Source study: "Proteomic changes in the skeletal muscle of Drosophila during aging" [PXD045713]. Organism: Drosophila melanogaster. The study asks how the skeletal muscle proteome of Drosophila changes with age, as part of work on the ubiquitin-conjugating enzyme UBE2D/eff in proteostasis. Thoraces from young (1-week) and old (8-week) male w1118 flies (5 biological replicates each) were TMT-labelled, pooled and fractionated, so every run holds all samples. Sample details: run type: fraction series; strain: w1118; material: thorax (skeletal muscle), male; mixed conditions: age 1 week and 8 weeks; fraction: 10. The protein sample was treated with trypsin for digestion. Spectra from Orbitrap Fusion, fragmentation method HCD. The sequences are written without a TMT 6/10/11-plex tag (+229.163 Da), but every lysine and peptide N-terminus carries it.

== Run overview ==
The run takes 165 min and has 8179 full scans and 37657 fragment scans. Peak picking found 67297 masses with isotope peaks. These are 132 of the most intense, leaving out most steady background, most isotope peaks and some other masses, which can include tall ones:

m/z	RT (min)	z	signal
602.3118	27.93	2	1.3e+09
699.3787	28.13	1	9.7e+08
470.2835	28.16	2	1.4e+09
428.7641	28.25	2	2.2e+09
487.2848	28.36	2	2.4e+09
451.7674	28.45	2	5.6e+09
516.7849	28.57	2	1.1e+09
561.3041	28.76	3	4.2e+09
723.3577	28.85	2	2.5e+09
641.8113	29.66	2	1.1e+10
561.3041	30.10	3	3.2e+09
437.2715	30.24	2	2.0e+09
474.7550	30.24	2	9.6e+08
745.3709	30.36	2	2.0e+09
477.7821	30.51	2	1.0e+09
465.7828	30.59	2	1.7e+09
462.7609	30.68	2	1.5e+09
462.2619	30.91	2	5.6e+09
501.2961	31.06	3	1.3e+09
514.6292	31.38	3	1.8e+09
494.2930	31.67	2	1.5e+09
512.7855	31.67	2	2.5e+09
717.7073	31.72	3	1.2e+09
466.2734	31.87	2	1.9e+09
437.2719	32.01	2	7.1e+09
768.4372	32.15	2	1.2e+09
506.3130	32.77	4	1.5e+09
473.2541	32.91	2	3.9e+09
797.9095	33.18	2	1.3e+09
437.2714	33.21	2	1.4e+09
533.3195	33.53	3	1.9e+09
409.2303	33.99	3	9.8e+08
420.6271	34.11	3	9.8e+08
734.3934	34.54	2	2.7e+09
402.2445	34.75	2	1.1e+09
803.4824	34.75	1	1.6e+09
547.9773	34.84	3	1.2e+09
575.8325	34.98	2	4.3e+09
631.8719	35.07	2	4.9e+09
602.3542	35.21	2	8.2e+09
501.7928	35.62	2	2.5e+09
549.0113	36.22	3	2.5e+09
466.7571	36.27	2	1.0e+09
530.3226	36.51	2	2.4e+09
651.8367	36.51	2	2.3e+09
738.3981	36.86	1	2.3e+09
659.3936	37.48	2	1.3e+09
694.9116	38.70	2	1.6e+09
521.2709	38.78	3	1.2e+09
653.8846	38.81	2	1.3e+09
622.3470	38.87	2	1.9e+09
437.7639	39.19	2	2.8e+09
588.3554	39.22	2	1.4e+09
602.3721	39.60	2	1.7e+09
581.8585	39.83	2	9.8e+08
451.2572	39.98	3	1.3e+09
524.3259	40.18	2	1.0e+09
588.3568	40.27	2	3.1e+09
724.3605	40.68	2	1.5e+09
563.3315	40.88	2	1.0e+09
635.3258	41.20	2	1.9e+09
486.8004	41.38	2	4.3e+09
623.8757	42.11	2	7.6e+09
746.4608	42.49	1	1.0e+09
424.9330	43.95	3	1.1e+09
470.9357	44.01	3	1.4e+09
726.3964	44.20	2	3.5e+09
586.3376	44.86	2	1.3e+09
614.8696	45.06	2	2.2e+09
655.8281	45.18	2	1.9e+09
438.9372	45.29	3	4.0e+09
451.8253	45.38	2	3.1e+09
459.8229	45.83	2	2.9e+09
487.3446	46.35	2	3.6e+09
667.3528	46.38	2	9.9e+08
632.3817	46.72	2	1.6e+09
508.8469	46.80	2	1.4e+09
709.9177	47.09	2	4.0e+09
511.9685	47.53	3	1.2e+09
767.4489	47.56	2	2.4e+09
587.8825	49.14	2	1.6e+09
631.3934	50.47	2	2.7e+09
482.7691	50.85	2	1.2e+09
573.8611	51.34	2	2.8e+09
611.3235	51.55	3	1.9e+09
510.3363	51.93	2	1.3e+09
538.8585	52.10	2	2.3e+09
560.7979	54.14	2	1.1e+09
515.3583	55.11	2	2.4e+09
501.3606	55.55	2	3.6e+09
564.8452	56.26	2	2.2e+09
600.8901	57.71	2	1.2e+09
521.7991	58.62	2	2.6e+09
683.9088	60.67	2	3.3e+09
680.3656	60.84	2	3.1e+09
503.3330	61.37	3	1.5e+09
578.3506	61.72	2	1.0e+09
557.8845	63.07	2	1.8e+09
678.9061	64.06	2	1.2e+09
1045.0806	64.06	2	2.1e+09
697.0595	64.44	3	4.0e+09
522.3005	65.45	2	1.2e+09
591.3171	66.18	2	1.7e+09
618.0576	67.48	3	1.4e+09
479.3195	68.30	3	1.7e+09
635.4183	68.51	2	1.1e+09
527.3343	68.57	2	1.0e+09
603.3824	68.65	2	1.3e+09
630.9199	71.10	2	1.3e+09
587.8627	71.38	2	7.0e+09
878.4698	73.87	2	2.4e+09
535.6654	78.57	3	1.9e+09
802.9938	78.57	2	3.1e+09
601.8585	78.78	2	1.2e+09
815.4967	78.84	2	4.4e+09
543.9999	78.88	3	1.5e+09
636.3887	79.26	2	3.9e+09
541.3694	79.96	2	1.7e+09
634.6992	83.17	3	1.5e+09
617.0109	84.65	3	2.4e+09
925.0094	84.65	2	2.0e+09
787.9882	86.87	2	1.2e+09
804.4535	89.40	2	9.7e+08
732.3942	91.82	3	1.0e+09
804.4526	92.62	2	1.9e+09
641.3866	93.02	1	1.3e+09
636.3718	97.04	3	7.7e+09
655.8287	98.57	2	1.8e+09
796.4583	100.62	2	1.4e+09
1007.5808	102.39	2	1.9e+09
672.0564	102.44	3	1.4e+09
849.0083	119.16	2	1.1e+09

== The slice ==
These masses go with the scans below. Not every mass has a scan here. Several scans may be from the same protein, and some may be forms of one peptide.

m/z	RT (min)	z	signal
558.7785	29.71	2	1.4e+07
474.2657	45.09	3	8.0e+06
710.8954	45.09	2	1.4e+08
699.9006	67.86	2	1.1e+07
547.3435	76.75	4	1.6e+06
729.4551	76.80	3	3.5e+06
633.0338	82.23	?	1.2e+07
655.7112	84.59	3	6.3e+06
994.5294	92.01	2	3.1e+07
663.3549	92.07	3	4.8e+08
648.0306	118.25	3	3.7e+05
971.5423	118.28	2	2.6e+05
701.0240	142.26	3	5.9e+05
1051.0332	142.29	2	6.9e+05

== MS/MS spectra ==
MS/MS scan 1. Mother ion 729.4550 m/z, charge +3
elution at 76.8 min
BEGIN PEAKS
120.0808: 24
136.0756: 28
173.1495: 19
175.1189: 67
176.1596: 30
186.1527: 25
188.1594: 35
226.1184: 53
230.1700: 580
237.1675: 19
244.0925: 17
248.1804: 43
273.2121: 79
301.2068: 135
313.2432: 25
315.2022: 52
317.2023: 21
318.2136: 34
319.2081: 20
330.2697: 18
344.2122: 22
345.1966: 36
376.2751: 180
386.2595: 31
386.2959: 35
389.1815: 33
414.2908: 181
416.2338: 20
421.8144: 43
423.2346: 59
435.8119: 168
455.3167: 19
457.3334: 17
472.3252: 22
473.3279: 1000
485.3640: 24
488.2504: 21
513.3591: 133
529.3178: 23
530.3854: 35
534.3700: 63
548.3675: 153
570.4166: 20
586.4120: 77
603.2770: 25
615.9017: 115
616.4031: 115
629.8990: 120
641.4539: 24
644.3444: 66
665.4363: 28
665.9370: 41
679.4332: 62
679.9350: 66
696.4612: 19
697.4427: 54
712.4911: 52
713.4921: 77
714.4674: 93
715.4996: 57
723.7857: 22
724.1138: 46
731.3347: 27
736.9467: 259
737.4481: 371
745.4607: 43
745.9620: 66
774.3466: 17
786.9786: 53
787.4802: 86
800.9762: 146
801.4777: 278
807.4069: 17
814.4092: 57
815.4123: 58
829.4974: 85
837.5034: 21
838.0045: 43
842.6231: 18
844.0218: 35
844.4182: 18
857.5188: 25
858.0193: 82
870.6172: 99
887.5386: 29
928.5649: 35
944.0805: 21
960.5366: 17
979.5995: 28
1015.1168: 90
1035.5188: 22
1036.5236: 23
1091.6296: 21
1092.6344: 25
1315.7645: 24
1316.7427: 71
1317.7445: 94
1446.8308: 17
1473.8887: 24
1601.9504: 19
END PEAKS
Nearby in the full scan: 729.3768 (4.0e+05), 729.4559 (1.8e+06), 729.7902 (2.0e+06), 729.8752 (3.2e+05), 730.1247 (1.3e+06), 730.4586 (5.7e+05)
Best hit: ALVKPQYVDQIPK (secure)
From: Protein Pixie (pix, Q9VSS1)
Fragment assignments:
m/z 376.2751: y1+
m/z 473.3279: y2+
m/z 237.1675: y2++
m/z 586.4120: y3+
m/z 714.4674: y4+
m/z 829.4974: y5+
m/z 928.5649: y6+
m/z 1091.6296: y7+
m/z 1316.7427: y9+
m/z 837.5034: y10++
m/z 301.2068: b1+
m/z 414.2908: b2+
m/z 513.3591: b3+
m/z 870.6172: b4+
m/z 435.8119: b4++
m/z 548.3675: b6++
m/z 629.8990: b7++
m/z 679.4332: b8++
m/z 736.9467: b9++
m/z 800.9762: b10++
m/z 857.5188: b11++
m/z 455.3167: y2-H2O+
m/z 696.4612: y4-H2O+
m/z 697.4427: y4-NH3+
m/z 273.2121: a1+
m/z 386.2959: a2+
m/z 485.3640: a3+
m/z 842.6231: a4+
m/z 723.7857: p-NH3+++
m/z 226.1184: internal-PQ
m/z 244.0925: internal-DQ
m/z 389.1815: internal-PQY
m/z 457.3334: internal-VK
m/z 488.2504: internal-PQYV
m/z 570.4166: internal-LVK
m/z 603.2770: internal-PQYVD
m/z 731.3347: internal-PQYVDQ
m/z 136.0756: immonium Y
m/z 230.1700: cleaved tag
m/z 679.9350: b8++ isotope
m/z 724.1138: p-NH3+++ isotope
m/z 737.4481: b9++ isotope
m/z 801.4777: b10++ isotope
m/z 1092.6344: y7+ isotope
m/z 1317.7445: y9+ isotope

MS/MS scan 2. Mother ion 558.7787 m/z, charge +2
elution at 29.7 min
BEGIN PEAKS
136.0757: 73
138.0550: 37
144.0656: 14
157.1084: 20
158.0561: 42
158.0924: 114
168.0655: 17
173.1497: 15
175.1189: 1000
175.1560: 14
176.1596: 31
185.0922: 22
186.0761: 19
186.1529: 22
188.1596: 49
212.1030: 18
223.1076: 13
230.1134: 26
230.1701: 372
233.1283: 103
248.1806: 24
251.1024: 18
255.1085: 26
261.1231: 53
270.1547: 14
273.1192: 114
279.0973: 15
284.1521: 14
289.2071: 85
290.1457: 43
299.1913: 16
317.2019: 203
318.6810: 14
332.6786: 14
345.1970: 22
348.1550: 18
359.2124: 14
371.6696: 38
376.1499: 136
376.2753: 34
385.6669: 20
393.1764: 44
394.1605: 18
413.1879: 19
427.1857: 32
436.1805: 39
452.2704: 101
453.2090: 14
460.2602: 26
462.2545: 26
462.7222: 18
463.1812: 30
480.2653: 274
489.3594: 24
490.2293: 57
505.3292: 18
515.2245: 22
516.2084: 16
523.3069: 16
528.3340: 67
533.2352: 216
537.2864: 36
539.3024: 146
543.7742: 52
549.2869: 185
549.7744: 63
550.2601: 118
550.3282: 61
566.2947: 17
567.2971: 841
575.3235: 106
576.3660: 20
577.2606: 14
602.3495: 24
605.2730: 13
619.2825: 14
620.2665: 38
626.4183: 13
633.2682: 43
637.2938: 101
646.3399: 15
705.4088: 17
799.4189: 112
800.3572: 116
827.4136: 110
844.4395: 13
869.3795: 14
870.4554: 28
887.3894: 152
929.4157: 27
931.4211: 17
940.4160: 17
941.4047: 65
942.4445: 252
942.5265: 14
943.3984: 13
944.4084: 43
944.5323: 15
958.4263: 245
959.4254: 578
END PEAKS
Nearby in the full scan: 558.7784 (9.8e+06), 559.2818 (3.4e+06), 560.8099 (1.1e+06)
Best hit: SYSPYDR (favoured) or YSSPYDR (outside chance)
The peaks leave doubt about the order of one residue pair.
Fragment assignments (first sequence):
m/z 175.1189: y1+
m/z 290.1457: y2+
m/z 453.2090: y3+
m/z 550.2601: y4+
m/z 637.2938: y5+
m/z 800.3572: y6+
m/z 317.2019: b1+
m/z 480.2653: b2+
m/z 567.2971: b3+
m/z 827.4136: b5+
m/z 942.4445: b6+
m/z 157.1084: y1-H2O+
m/z 158.0924: y1-NH3+
m/z 273.1192: y2-NH3+
m/z 436.1805: y3-NH3+
m/z 533.2352: y4-NH3+
m/z 619.2825: y5-H2O+
m/z 620.2665: y5-NH3+
m/z 462.2545: b2-H2O+
m/z 549.2869: b3-H2O+
m/z 646.3399: b4-H2O+
m/z 289.2071: a1+
m/z 452.2704: a2+
m/z 539.3024: a3+
m/z 799.4189: a5+
m/z 549.7744: p-H2O++
m/z 185.0922: internal-SP
m/z 223.1076: internal-YS-CO
m/z 233.1283: internal-PY-CO
m/z 251.1024: internal-YS
m/z 261.1231: internal-PY
m/z 279.0973: internal-YD
m/z 348.1550: internal-YSP
m/z 376.1499: internal-PYD
m/z 463.1812: internal-SPYD
m/z 136.0757: immonium Y
m/z 230.1701: cleaved tag

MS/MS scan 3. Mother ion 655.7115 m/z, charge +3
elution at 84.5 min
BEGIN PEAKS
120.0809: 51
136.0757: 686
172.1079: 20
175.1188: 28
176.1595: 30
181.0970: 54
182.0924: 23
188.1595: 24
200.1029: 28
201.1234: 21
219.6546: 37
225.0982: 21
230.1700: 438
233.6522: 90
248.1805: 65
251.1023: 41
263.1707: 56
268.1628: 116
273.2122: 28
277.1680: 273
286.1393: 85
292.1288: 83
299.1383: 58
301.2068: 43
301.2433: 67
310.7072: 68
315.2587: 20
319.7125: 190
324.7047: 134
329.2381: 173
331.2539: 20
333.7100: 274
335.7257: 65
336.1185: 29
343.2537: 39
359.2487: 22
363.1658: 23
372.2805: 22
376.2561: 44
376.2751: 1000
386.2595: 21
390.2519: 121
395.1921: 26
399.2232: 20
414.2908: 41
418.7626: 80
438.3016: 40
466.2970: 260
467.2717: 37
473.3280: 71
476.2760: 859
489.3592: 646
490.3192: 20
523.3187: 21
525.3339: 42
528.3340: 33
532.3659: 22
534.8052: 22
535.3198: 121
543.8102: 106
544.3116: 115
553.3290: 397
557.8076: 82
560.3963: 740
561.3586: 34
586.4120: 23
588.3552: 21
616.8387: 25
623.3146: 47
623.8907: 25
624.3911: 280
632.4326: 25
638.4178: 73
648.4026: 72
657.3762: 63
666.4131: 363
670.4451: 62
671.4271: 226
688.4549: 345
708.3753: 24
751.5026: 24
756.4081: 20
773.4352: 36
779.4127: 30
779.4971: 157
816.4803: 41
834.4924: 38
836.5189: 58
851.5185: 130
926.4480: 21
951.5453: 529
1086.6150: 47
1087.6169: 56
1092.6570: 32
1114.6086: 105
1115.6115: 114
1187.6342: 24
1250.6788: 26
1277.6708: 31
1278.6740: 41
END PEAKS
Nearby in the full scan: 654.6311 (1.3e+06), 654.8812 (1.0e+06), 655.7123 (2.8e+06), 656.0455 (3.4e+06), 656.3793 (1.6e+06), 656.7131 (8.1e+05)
Best hit: VHSLLGDYYQAIK (secure)
From: Eukaryotic translation initiation factor 3 subunit L (eIF3l, Q9VTU4)
Fragment assignments:
m/z 376.2751: y1+
m/z 489.3592: y2+
m/z 560.3963: y3+
m/z 688.4549: y4+
m/z 851.5185: y5+
m/z 329.2381: b1+
m/z 466.2970: b2+
m/z 233.6522: b2++
m/z 553.3290: b3+
m/z 277.1680: b3++
m/z 666.4131: b4+
m/z 333.7100: b4++
m/z 779.4971: b5+
m/z 390.2519: b5++
m/z 836.5189: b6+
m/z 418.7626: b6++
m/z 951.5453: b7+
m/z 476.2760: b7++
m/z 1114.6086: b8+
m/z 557.8076: b8++
m/z 1277.6708: b9+
m/z 359.2487: y1-NH3+
m/z 670.4451: y4-H2O+
m/z 671.4271: y4-NH3+
m/z 834.4924: y5-NH3+
m/z 535.3198: b3-H2O+
m/z 268.1628: b3-H2O++
m/z 648.4026: b4-H2O+
m/z 324.7047: b4-H2O++
m/z 467.2717: b7-H2O++
m/z 301.2433: a1+
m/z 438.3016: a2+
m/z 525.3339: a3+
m/z 638.4178: a4+
m/z 751.5026: a5+
m/z 1086.6150: a8+
m/z 172.1079: internal-QA-CO
m/z 200.1029: internal-QA
m/z 201.1234: internal-SL
m/z 225.0982: internal-HS
m/z 286.1393: internal-LGD
m/z 292.1288: internal-YQ
m/z 336.1185: internal-GDY
m/z 363.1658: internal-YQA
m/z 399.2232: internal-LLGD
m/z 136.0757: immonium Y
m/z 230.1700: cleaved tag
m/z 1087.6169: a8+ isotope
m/z 1115.6115: b8+ isotope
m/z 1278.6740: b9+ isotope

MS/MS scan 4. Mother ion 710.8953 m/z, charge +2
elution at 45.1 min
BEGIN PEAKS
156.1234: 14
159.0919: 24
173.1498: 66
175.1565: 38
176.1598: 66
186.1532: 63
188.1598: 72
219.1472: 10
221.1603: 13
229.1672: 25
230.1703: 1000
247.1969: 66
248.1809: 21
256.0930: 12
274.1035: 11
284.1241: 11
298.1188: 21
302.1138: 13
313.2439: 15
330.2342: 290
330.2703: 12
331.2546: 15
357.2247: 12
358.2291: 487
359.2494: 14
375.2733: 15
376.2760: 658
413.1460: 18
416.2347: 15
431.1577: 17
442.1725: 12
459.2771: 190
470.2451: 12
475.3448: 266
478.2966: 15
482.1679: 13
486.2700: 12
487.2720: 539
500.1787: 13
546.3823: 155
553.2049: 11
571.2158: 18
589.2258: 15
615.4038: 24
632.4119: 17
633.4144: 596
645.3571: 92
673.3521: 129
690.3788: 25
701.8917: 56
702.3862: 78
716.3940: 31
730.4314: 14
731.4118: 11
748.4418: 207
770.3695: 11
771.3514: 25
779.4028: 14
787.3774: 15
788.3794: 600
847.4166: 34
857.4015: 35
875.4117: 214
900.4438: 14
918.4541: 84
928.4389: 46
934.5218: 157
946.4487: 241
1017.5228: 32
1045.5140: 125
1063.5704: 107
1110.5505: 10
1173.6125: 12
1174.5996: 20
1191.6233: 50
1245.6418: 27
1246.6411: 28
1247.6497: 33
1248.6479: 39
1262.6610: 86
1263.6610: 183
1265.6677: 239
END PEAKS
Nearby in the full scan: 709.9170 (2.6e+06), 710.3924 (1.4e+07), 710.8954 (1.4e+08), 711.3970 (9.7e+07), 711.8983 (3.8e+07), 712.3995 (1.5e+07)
Best hit: QEWDSAVK (secure)
From: Dynamin-like GTPase OPA1, mitochondrial (Opa1, A1Z9N0)
Fragment assignments:
m/z 376.2760: y1+
m/z 475.3448: y2+
m/z 546.3823: y3+
m/z 633.4144: y4+
m/z 748.4418: y5+
m/z 934.5218: y6+
m/z 1063.5704: y7+
m/z 358.2291: b1+
m/z 487.2720: b2+
m/z 673.3521: b3+
m/z 788.3794: b4+
m/z 875.4117: b5+
m/z 946.4487: b6+
m/z 1045.5140: b7+
m/z 359.2494: y1-NH3+
m/z 615.4038: y4-H2O+
m/z 730.4314: y5-H2O+
m/z 731.4118: y5-NH3+
m/z 470.2451: b2-NH3+
m/z 770.3695: b4-H2O+
m/z 771.3514: b4-NH3+
m/z 857.4015: b5-H2O+
m/z 928.4389: b6-H2O+
m/z 330.2342: a1+
m/z 459.2771: a2+
m/z 645.3571: a3+
m/z 847.4166: a5+
m/z 918.4541: a6+
m/z 1017.5228: a7+
m/z 701.8917: p-H2O++
m/z 702.3862: p-NH3++
m/z 256.0930: internal-DSA-H2O
m/z 274.1035: internal-DSA
m/z 302.1138: internal-WD
m/z 413.1460: internal-EWD-H2O
m/z 431.1577: internal-EWD
m/z 159.0919: immonium W
m/z 230.1703: cleaved tag

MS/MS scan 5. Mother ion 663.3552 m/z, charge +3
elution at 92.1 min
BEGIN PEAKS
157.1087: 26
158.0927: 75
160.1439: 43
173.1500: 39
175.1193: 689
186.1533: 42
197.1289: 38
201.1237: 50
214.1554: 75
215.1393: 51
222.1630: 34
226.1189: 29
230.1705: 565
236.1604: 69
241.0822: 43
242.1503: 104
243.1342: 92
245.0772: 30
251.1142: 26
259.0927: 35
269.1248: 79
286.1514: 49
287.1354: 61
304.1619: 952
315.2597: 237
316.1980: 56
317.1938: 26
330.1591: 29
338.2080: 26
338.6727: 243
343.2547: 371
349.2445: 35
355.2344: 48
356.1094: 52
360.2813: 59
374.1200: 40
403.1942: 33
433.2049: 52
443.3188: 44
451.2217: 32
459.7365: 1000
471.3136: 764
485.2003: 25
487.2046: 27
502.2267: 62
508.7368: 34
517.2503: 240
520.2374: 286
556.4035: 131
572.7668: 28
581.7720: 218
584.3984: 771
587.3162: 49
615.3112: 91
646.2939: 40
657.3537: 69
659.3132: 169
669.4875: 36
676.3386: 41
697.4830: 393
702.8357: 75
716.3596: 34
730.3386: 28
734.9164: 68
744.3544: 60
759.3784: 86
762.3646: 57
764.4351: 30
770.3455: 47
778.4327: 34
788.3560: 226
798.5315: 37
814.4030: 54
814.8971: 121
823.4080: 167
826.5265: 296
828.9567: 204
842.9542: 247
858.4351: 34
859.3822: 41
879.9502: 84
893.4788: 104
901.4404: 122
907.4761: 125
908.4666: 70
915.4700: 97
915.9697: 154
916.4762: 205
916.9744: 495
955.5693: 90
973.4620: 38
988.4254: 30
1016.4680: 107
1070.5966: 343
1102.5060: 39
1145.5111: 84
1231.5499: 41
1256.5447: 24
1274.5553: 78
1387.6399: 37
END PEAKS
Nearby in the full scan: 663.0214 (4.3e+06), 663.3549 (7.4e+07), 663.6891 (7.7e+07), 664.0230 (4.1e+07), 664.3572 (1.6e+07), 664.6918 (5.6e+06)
Best hit: IQLLEEDLERSEER (secure)
From: IP16008p (CG4898-RF, Q058U3)
Fragment assignments:
m/z 175.1193: y1+
m/z 304.1619: y2+
m/z 433.2049: y3+
m/z 520.2374: y4+
m/z 676.3386: y5+
m/z 338.6727: y5++
m/z 403.1942: y6++
m/z 459.7365: y7++
m/z 517.2503: y8++
m/z 581.7720: y9++
m/z 646.2939: y10++
m/z 702.8357: y11++
m/z 759.3784: y12++
m/z 823.4080: y13++
m/z 343.2547: b1+
m/z 471.3136: b2+
m/z 584.3984: b3+
m/z 697.4830: b4+
m/z 826.5265: b5+
m/z 955.5693: b6+
m/z 1070.5966: b7+
m/z 734.9164: b10++
m/z 778.4327: b11++
m/z 842.9542: b12++
m/z 907.4761: b13++
m/z 157.1087: y1-H2O+
m/z 158.0927: y1-NH3+
m/z 286.1514: y2-H2O+
m/z 287.1354: y2-NH3+
m/z 502.2267: y4-H2O+
m/z 659.3132: y5-NH3+
m/z 330.1591: y5-NH3++
m/z 788.3560: y6-NH3+
m/z 901.4404: y7-NH3+
m/z 451.2217: y7-NH3++
m/z 1016.4680: y8-NH3+
m/z 508.7368: y8-NH3++
m/z 1145.5111: y9-NH3+
m/z 572.7668: y9-H2O++
m/z 1274.5553: y10-NH3+
m/z 1387.6399: y11-NH3+
m/z 814.4030: y13-H2O++
m/z 814.8971: y13-NH3++
m/z 315.2597: a1+
m/z 443.3188: a2+
m/z 556.4035: a3+
m/z 669.4875: a4+
m/z 798.5315: a5+
m/z 657.3537: p-H2O+++
m/z 214.1554: internal-QL-CO
m/z 215.1393: internal-LE-CO
m/z 241.0822: internal-EE-H2O
m/z 242.1503: internal-QL
m/z 243.1342: internal-LE
m/z 245.0772: internal-ED
m/z 259.0927: internal-EE
m/z 355.2344: internal-QLL
m/z 356.1094: internal-EED-H2O
m/z 374.1200: internal-EED
m/z 487.2046: internal-LEED
m/z 230.1705: cleaved tag

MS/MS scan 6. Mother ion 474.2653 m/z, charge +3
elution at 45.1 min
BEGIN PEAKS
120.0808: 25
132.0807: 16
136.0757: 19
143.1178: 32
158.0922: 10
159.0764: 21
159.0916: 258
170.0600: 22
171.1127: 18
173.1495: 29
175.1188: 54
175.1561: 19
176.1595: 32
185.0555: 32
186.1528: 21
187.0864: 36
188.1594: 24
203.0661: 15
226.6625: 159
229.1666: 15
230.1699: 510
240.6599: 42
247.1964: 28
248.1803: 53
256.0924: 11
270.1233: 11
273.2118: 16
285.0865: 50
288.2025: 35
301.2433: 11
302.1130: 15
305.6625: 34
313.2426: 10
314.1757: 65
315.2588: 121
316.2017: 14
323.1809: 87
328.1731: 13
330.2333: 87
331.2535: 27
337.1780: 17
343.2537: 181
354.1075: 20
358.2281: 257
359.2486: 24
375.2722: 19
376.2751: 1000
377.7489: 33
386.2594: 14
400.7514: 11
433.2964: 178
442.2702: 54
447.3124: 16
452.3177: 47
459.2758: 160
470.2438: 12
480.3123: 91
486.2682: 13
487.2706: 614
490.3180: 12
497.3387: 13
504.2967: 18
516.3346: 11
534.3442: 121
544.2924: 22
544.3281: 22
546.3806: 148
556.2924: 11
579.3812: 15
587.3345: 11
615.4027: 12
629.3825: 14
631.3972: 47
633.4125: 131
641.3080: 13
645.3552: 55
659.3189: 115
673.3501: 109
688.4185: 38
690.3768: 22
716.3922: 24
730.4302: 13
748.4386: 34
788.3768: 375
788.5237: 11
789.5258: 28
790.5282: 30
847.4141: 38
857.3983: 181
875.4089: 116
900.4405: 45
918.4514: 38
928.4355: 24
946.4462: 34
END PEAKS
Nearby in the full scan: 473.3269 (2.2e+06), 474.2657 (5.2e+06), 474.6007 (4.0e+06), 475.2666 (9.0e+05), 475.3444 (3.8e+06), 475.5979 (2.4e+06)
The same neutral mass as scan 4, at another charge and at about the same time. Recurring here: scan 4's b3+, b4+, b5+, b6+, y1+, y3+, y4+ and y5+.
Best hit: QEWDSAVK (secure)
From: Dynamin-like GTPase OPA1, mitochondrial (Opa1, A1Z9N0)
Fragment assignments:
m/z 376.2751: y1+
m/z 546.3806: y3+
m/z 633.4125: y4+
m/z 748.4386: y5+
m/z 358.2281: b1+
m/z 487.2706: b2+
m/z 673.3501: b3+
m/z 788.3768: b4+
m/z 875.4089: b5+
m/z 946.4462: b6+
m/z 359.2486: y1-NH3+
m/z 615.4027: y4-H2O+
m/z 730.4302: y5-H2O+
m/z 470.2438: b2-NH3+
m/z 857.3983: b5-H2O+
m/z 928.4355: b6-H2O+
m/z 330.2333: a1+
m/z 459.2758: a2+
m/z 645.3552: a3+
m/z 847.4141: a5+
m/z 918.4514: a6+
m/z 143.1178: internal-AV-CO
m/z 159.0764: internal-SA
m/z 171.1127: internal-AV
m/z 185.0555: internal-DS-H2O
m/z 203.0661: internal-DS
m/z 302.1130: internal-WD
m/z 159.0916: immonium W
m/z 230.1699: cleaved tag

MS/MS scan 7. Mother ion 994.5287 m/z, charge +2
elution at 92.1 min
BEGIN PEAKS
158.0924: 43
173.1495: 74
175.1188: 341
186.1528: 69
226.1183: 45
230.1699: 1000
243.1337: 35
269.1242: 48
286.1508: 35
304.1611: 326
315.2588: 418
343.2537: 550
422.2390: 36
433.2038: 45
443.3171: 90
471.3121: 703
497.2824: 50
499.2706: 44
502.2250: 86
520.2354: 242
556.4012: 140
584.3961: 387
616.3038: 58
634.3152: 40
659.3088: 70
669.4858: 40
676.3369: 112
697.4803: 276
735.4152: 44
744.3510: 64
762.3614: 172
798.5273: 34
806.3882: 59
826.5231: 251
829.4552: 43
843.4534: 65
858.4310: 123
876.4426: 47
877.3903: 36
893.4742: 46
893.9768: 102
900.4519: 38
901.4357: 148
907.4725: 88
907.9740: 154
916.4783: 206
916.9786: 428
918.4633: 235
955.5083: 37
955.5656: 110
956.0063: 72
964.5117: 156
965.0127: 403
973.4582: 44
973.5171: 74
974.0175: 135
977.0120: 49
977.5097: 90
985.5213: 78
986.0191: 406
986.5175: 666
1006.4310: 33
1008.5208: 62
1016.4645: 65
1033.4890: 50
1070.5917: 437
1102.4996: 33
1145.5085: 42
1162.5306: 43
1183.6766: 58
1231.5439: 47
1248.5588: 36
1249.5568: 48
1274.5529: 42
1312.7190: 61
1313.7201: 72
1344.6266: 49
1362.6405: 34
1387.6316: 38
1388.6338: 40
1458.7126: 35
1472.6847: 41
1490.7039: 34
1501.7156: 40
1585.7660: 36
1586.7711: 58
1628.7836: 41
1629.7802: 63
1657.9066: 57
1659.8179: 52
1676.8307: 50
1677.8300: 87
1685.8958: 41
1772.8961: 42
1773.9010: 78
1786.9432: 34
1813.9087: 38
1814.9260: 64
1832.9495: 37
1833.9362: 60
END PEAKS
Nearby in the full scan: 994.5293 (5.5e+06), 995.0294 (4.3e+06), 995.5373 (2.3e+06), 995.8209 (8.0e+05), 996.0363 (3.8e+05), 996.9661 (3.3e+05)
Same neutral mass as scan 5, at another charge and at about the same time. Recurring here: scan 5's b6+, b7+, b13++, y1+, y2+, y3+, y4+ and y5+.
Best hit: IQLLEEDLERSEER (secure)
From: IP16008p (CG4898-RF, Q058U3)
Fragment assignments:
m/z 175.1188: y1+
m/z 304.1611: y2+
m/z 433.2038: y3+
m/z 520.2354: y4+
m/z 676.3369: y5+
m/z 918.4633: y7+
m/z 1033.4890: y8+
m/z 1162.5306: y9+
m/z 343.2537: b1+
m/z 471.3121: b2+
m/z 584.3961: b3+
m/z 697.4803: b4+
m/z 826.5231: b5+
m/z 955.5656: b6+
m/z 1070.5917: b7+
m/z 1183.6766: b8+
m/z 1312.7190: b9+
m/z 907.4725: b13++
m/z 158.0924: y1-NH3+
m/z 286.1508: y2-H2O+
m/z 502.2250: y4-H2O+
m/z 659.3088: y5-NH3+
m/z 900.4519: y7-H2O+
m/z 901.4357: y7-NH3+
m/z 1016.4645: y8-NH3+
m/z 1145.5085: y9-NH3+
m/z 1274.5529: y10-NH3+
m/z 1387.6316: y11-NH3+
m/z 1628.7836: y13-NH3+
m/z 315.2588: a1+
m/z 443.3171: a2+
m/z 556.4012: a3+
m/z 669.4858: a4+
m/z 798.5273: a5+
m/z 985.5213: p-H2O++
m/z 986.0191: p-NH3++
m/z 243.1337: internal-LE
m/z 230.1699: cleaved tag
m/z 907.9740: b13++ isotope
m/z 986.5175: p-NH3++ isotope
m/z 1313.7201: b9+ isotope
m/z 1388.6338: y11-NH3+ isotope
m/z 1629.7802: y13-NH3+ isotope

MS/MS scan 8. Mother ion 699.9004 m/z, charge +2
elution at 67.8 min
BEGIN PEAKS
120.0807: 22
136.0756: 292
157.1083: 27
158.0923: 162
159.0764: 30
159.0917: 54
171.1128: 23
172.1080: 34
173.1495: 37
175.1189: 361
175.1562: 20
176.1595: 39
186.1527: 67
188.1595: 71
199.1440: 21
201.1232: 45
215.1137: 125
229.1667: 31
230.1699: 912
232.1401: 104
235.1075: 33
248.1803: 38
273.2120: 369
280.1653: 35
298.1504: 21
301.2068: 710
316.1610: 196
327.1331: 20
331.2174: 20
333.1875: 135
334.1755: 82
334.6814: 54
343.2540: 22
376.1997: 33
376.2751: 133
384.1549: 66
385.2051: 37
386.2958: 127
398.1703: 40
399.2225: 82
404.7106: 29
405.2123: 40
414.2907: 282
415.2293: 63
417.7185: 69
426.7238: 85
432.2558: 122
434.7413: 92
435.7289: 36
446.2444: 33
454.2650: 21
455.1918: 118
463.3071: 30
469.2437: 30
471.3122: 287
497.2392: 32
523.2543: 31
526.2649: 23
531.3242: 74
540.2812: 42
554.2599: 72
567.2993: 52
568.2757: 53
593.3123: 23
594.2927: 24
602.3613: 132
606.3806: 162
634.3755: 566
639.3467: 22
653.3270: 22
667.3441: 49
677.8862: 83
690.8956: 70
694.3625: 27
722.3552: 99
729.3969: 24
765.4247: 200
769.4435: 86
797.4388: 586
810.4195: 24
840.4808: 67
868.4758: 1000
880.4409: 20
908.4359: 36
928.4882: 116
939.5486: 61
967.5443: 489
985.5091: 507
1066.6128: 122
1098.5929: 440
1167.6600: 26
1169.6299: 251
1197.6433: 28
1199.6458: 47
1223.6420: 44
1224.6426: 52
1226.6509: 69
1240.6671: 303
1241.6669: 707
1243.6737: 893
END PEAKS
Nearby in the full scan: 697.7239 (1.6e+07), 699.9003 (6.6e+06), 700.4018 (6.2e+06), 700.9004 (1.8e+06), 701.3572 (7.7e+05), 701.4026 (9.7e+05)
Best hit: ALGYYAVVTGR (secure)
From: Dynamin-like GTPase OPA1, mitochondrial (Opa1, A1Z9N0)
Fragment assignments:
m/z 175.1189: y1+
m/z 232.1401: y2+
m/z 333.1875: y3+
m/z 432.2558: y4+
m/z 531.3242: y5+
m/z 602.3613: y6+
m/z 765.4247: y7+
m/z 928.4882: y8+
m/z 985.5091: y9+
m/z 1098.5929: y10+
m/z 301.2068: b1+
m/z 414.2907: b2+
m/z 471.3122: b3+
m/z 634.3755: b4+
m/z 797.4388: b5+
m/z 868.4758: b6+
m/z 967.5443: b7+
m/z 1066.6128: b8+
m/z 1167.6600: b9+
m/z 157.1083: y1-H2O+
m/z 158.0923: y1-NH3+
m/z 215.1137: y2-NH3+
m/z 316.1610: y3-NH3+
m/z 415.2293: y4-NH3+
m/z 273.2120: a1+
m/z 386.2958: a2+
m/z 606.3806: a4+
m/z 769.4435: a5+
m/z 840.4808: a6+
m/z 939.5486: a7+
m/z 690.8956: p-H2O++
m/z 159.0764: internal-TG
m/z 171.1128: internal-LG
m/z 199.1440: internal-VV
m/z 201.1232: internal-VT
m/z 235.1075: internal-YA
m/z 327.1331: internal-YY
m/z 334.1755: internal-LGY
m/z 384.1549: internal-GYY
m/z 398.1703: internal-YYA
m/z 455.1918: internal-GYYA
m/z 497.2392: internal-LGYY
m/z 136.0756: immonium Y
m/z 230.1699: cleaved tag

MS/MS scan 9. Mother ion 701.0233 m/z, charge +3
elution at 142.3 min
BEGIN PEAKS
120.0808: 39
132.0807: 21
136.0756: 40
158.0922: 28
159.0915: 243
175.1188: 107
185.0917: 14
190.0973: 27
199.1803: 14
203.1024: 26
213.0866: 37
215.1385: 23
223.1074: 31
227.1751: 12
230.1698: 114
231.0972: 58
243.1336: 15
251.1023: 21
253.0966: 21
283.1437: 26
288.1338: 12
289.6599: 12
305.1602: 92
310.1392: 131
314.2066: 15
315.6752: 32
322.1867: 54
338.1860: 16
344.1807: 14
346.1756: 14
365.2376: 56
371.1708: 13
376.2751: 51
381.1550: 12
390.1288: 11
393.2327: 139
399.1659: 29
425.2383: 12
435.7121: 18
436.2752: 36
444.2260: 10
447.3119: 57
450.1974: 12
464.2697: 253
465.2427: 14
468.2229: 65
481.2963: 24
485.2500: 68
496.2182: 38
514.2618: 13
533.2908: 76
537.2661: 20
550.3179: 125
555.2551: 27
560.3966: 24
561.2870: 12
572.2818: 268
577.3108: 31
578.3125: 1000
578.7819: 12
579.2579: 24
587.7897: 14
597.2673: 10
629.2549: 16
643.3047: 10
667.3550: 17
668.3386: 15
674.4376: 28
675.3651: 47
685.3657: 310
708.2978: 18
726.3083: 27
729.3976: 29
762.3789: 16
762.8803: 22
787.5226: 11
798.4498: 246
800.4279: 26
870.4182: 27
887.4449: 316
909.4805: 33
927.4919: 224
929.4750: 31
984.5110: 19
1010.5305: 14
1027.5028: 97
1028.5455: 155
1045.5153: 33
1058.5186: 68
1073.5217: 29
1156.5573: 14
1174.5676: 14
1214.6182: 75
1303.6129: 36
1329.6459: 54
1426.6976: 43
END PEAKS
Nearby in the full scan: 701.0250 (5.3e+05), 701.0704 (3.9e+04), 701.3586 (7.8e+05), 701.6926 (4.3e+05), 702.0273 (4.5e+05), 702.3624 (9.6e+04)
Best hit: YANPPDWTEILSYFR (secure)
From: Protein Pixie (pix, Q9VSS1)
Fragment assignments:
m/z 175.1188: y1+
m/z 322.1867: y2+
m/z 485.2500: y3+
m/z 572.2818: y4+
m/z 685.3657: y5+
m/z 798.4498: y6+
m/z 927.4919: y7+
m/z 1028.5455: y8+
m/z 1214.6182: y9+
m/z 1329.6459: y10+
m/z 1426.6976: y11+
m/z 762.3789: y12++
m/z 393.2327: b1+
m/z 464.2697: b2+
m/z 578.3125: b3+
m/z 675.3651: b4+
m/z 887.4449: b6+
m/z 1073.5217: b7+
m/z 1174.5676: b8+
m/z 1303.6129: b9+
m/z 158.0922: y1-NH3+
m/z 305.1602: y2-NH3+
m/z 468.2229: y3-NH3+
m/z 555.2551: y4-NH3+
m/z 667.3550: y5-H2O+
m/z 668.3386: y5-NH3+
m/z 909.4805: y7-H2O+
m/z 1010.5305: y8-H2O+
m/z 561.2870: b3-NH3+
m/z 870.4182: b6-NH3+
m/z 1156.5573: b8-H2O+
m/z 365.2376: a1+
m/z 436.2752: a2+
m/z 550.3179: a3+
m/z 185.0917: internal-PD-CO
m/z 199.1803: internal-IL-CO
m/z 203.1024: internal-TE-CO
m/z 213.0866: internal-PD
m/z 215.1385: internal-EI-CO
m/z 223.1074: internal-SY-CO
m/z 227.1751: internal-IL
m/z 231.0972: internal-TE
m/z 243.1336: internal-EI
m/z 251.1023: internal-SY
m/z 288.1338: internal-WT
m/z 310.1392: internal-PPD
m/z 314.2066: internal-ILS
m/z 344.1807: internal-TEI
m/z 399.1659: internal-PDW
m/z 496.2182: internal-PPDW
m/z 597.2673: internal-PPDWT
m/z 629.2549: internal-PDWTE
m/z 726.3083: internal-PPDWTE
m/z 120.0808: immonium F
m/z 136.0756: immonium Y
m/z 159.0915: immonium W
m/z 230.1698: cleaved tag
m/z 762.8803: y12++ isotope

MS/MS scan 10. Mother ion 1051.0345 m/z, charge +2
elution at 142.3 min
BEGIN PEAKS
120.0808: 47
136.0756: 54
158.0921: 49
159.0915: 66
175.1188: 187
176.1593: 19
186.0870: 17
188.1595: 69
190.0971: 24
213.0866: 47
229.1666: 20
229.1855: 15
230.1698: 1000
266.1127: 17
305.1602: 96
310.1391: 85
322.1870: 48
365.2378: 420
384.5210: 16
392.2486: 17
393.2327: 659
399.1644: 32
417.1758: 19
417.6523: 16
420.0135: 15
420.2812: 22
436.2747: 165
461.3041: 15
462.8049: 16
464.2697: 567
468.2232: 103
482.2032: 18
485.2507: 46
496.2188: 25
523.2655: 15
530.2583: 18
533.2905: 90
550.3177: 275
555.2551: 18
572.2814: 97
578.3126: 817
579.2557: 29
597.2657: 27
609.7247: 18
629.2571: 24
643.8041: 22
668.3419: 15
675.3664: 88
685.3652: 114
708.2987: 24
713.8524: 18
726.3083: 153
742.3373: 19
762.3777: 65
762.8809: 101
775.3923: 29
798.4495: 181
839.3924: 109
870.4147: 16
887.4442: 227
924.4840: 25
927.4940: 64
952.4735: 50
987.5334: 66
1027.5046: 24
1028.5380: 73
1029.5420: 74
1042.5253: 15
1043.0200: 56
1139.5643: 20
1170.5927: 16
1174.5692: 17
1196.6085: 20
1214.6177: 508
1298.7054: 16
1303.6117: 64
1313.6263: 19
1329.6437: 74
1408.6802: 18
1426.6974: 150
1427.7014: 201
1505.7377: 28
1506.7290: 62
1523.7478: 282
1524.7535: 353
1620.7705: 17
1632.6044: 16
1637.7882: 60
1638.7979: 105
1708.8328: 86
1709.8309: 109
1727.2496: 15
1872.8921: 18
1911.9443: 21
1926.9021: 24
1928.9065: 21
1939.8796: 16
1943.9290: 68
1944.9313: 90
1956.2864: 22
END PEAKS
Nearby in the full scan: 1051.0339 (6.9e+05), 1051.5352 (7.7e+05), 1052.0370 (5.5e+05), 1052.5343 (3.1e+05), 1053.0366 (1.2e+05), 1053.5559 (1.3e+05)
Same neutral mass as scan 9, at another charge and at about the same time. The peaks in common include that scan's y5+, y6+, y7+, y8+, y9+, y10+, y11+ and y12++.
Best hit: YANPPDWTEILSYFR (secure)
From: Protein Pixie (pix, Q9VSS1)
Fragment assignments:
m/z 175.1188: y1+
m/z 322.1870: y2+
m/z 485.2507: y3+
m/z 572.2814: y4+
m/z 685.3652: y5+
m/z 798.4495: y6+
m/z 927.4940: y7+
m/z 1028.5380: y8+
m/z 1214.6177: y9+
m/z 1329.6437: y10+
m/z 1426.6974: y11+
m/z 713.8524: y11++
m/z 1523.7478: y12+
m/z 762.3777: y12++
m/z 1637.7882: y13+
m/z 1708.8328: y14+
m/z 393.2327: b1+
m/z 464.2697: b2+
m/z 578.3126: b3+
m/z 675.3664: b4+
m/z 887.4442: b6+
m/z 1174.5692: b8+
m/z 1303.6117: b9+
m/z 158.0921: y1-NH3+
m/z 305.1602: y2-NH3+
m/z 468.2232: y3-NH3+
m/z 555.2551: y4-NH3+
m/z 668.3419: y5-NH3+
m/z 1196.6085: y9-H2O+
m/z 1408.6802: y11-H2O+
m/z 1505.7377: y12-H2O+
m/z 1506.7290: y12-NH3+
m/z 1620.7705: y13-NH3+
m/z 870.4147: b6-NH3+
m/z 365.2378: a1+
m/z 436.2747: a2+
m/z 550.3177: a3+
m/z 1042.5253: p-NH3++
m/z 186.0870: internal-AN
m/z 213.0866: internal-PD
m/z 310.1391: internal-PPD
m/z 399.1644: internal-PDW
m/z 417.1758: internal-WTE
m/z 496.2188: internal-PPDW
m/z 530.2583: internal-WTEI
m/z 597.2657: internal-PPDWT
m/z 629.2571: internal-PDWTE
m/z 726.3083: internal-PPDWTE
m/z 742.3373: internal-PDWTEI
m/z 120.0808: immonium F
m/z 136.0756: immonium Y
m/z 159.0915: immonium W
m/z 230.1698: cleaved tag
m/z 762.8809: y12++ isotope
m/z 1029.5420: y8+ isotope
m/z 1427.7014: y11+ isotope
m/z 1524.7535: y12+ isotope
m/z 1638.7979: y13+ isotope
m/z 1709.8309: y14+ isotope

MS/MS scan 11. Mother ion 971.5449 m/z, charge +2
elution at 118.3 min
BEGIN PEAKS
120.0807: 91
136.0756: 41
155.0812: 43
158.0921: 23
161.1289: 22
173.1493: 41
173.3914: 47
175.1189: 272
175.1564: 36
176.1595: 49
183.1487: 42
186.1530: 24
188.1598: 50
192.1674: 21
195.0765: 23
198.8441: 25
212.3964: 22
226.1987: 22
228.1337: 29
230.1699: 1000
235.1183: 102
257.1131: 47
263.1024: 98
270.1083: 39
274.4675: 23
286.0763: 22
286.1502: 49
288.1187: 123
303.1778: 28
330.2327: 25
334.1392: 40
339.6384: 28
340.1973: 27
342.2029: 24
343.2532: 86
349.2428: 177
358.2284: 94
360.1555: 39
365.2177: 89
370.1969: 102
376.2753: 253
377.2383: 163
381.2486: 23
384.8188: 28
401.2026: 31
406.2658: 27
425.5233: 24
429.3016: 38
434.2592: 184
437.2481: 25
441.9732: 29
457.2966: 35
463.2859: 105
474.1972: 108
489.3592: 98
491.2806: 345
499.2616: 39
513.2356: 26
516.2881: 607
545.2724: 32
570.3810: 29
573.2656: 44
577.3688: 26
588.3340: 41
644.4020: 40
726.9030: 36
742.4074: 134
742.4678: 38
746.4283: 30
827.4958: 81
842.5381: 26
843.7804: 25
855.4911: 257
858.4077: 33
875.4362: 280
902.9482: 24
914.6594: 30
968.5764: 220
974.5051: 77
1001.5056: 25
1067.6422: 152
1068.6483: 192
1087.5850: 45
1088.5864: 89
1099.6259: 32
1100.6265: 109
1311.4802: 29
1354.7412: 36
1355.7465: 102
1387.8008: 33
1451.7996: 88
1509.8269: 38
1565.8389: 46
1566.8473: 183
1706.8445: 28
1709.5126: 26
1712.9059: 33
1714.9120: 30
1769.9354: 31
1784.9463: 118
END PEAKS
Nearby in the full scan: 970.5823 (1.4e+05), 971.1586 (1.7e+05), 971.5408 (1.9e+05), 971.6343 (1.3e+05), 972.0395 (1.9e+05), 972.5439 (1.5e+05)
Best hit: FGGPPGILVPFDNVQR (secure)
From: Flapper, isoform A (flap, Q9W294)
Fragment assignments:
m/z 175.1189: y1+
m/z 303.1778: y2+
m/z 516.2881: y4+
m/z 875.4362: y7+
m/z 974.5051: y8+
m/z 1087.5850: y9+
m/z 1354.7412: y12+
m/z 1451.7996: y13+
m/z 1565.8389: y15+
m/z 377.2383: b1+
m/z 434.2592: b2+
m/z 491.2806: b3+
m/z 588.3340: b4+
m/z 742.4074: b6+
m/z 855.4911: b7+
m/z 968.5764: b8+
m/z 1067.6422: b9+
m/z 158.0921: y1-NH3+
m/z 286.1502: y2-NH3+
m/z 499.2616: y4-NH3+
m/z 858.4077: y7-NH3+
m/z 349.2428: a1+
m/z 406.2658: a2+
m/z 463.2859: a3+
m/z 827.4958: a7+
m/z 155.0812: internal-GP
m/z 228.1337: internal-VQ
m/z 263.1024: internal-FD
m/z 360.1555: internal-PFD
m/z 365.2177: internal-PPGI
m/z 381.2486: internal-PGIL
m/z 474.1972: internal-PFDN
m/z 573.2656: internal-PFDNV
m/z 577.3688: internal-PPGILV
m/z 120.0807: immonium F
m/z 230.1699: cleaved tag
m/z 1068.6483: b9+ isotope

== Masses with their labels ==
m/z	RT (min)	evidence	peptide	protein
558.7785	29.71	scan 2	SYSPYDR (uncertain)	-
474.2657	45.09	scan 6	QEWDSAVK	Opa1
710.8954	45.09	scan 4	QEWDSAVK	Opa1
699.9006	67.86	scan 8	ALGYYAVVTGR	Opa1
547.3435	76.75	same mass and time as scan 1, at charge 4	ALVKPQYVDQIPK	pix
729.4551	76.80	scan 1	ALVKPQYVDQIPK	pix
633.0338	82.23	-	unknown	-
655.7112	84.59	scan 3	VHSLLGDYYQAIK	eIF3l
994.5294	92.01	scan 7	IQLLEEDLERSEER	IP16008p (Q058U3)
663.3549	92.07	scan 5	IQLLEEDLERSEER	IP16008p (Q058U3)
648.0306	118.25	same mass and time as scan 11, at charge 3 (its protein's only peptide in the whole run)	FGGPPGILVPFDNVQR	flap (rests on one peptide)
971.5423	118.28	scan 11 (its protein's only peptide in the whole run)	FGGPPGILVPFDNVQR	flap (rests on one peptide)
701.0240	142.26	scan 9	YANPPDWTEILSYFR	pix
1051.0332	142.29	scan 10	YANPPDWTEILSYFR	pix

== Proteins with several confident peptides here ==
- Scans 1, 9 and 10: 2 peptides of Protein Pixie (pix, Q9VSS1). These scans cover residues 142-156 and 174-186 of its 611 residues.
- Scans 4, 6 and 8: 2 peptides of Dynamin-like GTPase OPA1, mitochondrial (Opa1, A1Z9N0). These scans cover residues 505-515 and 751-758 of its 972 residues.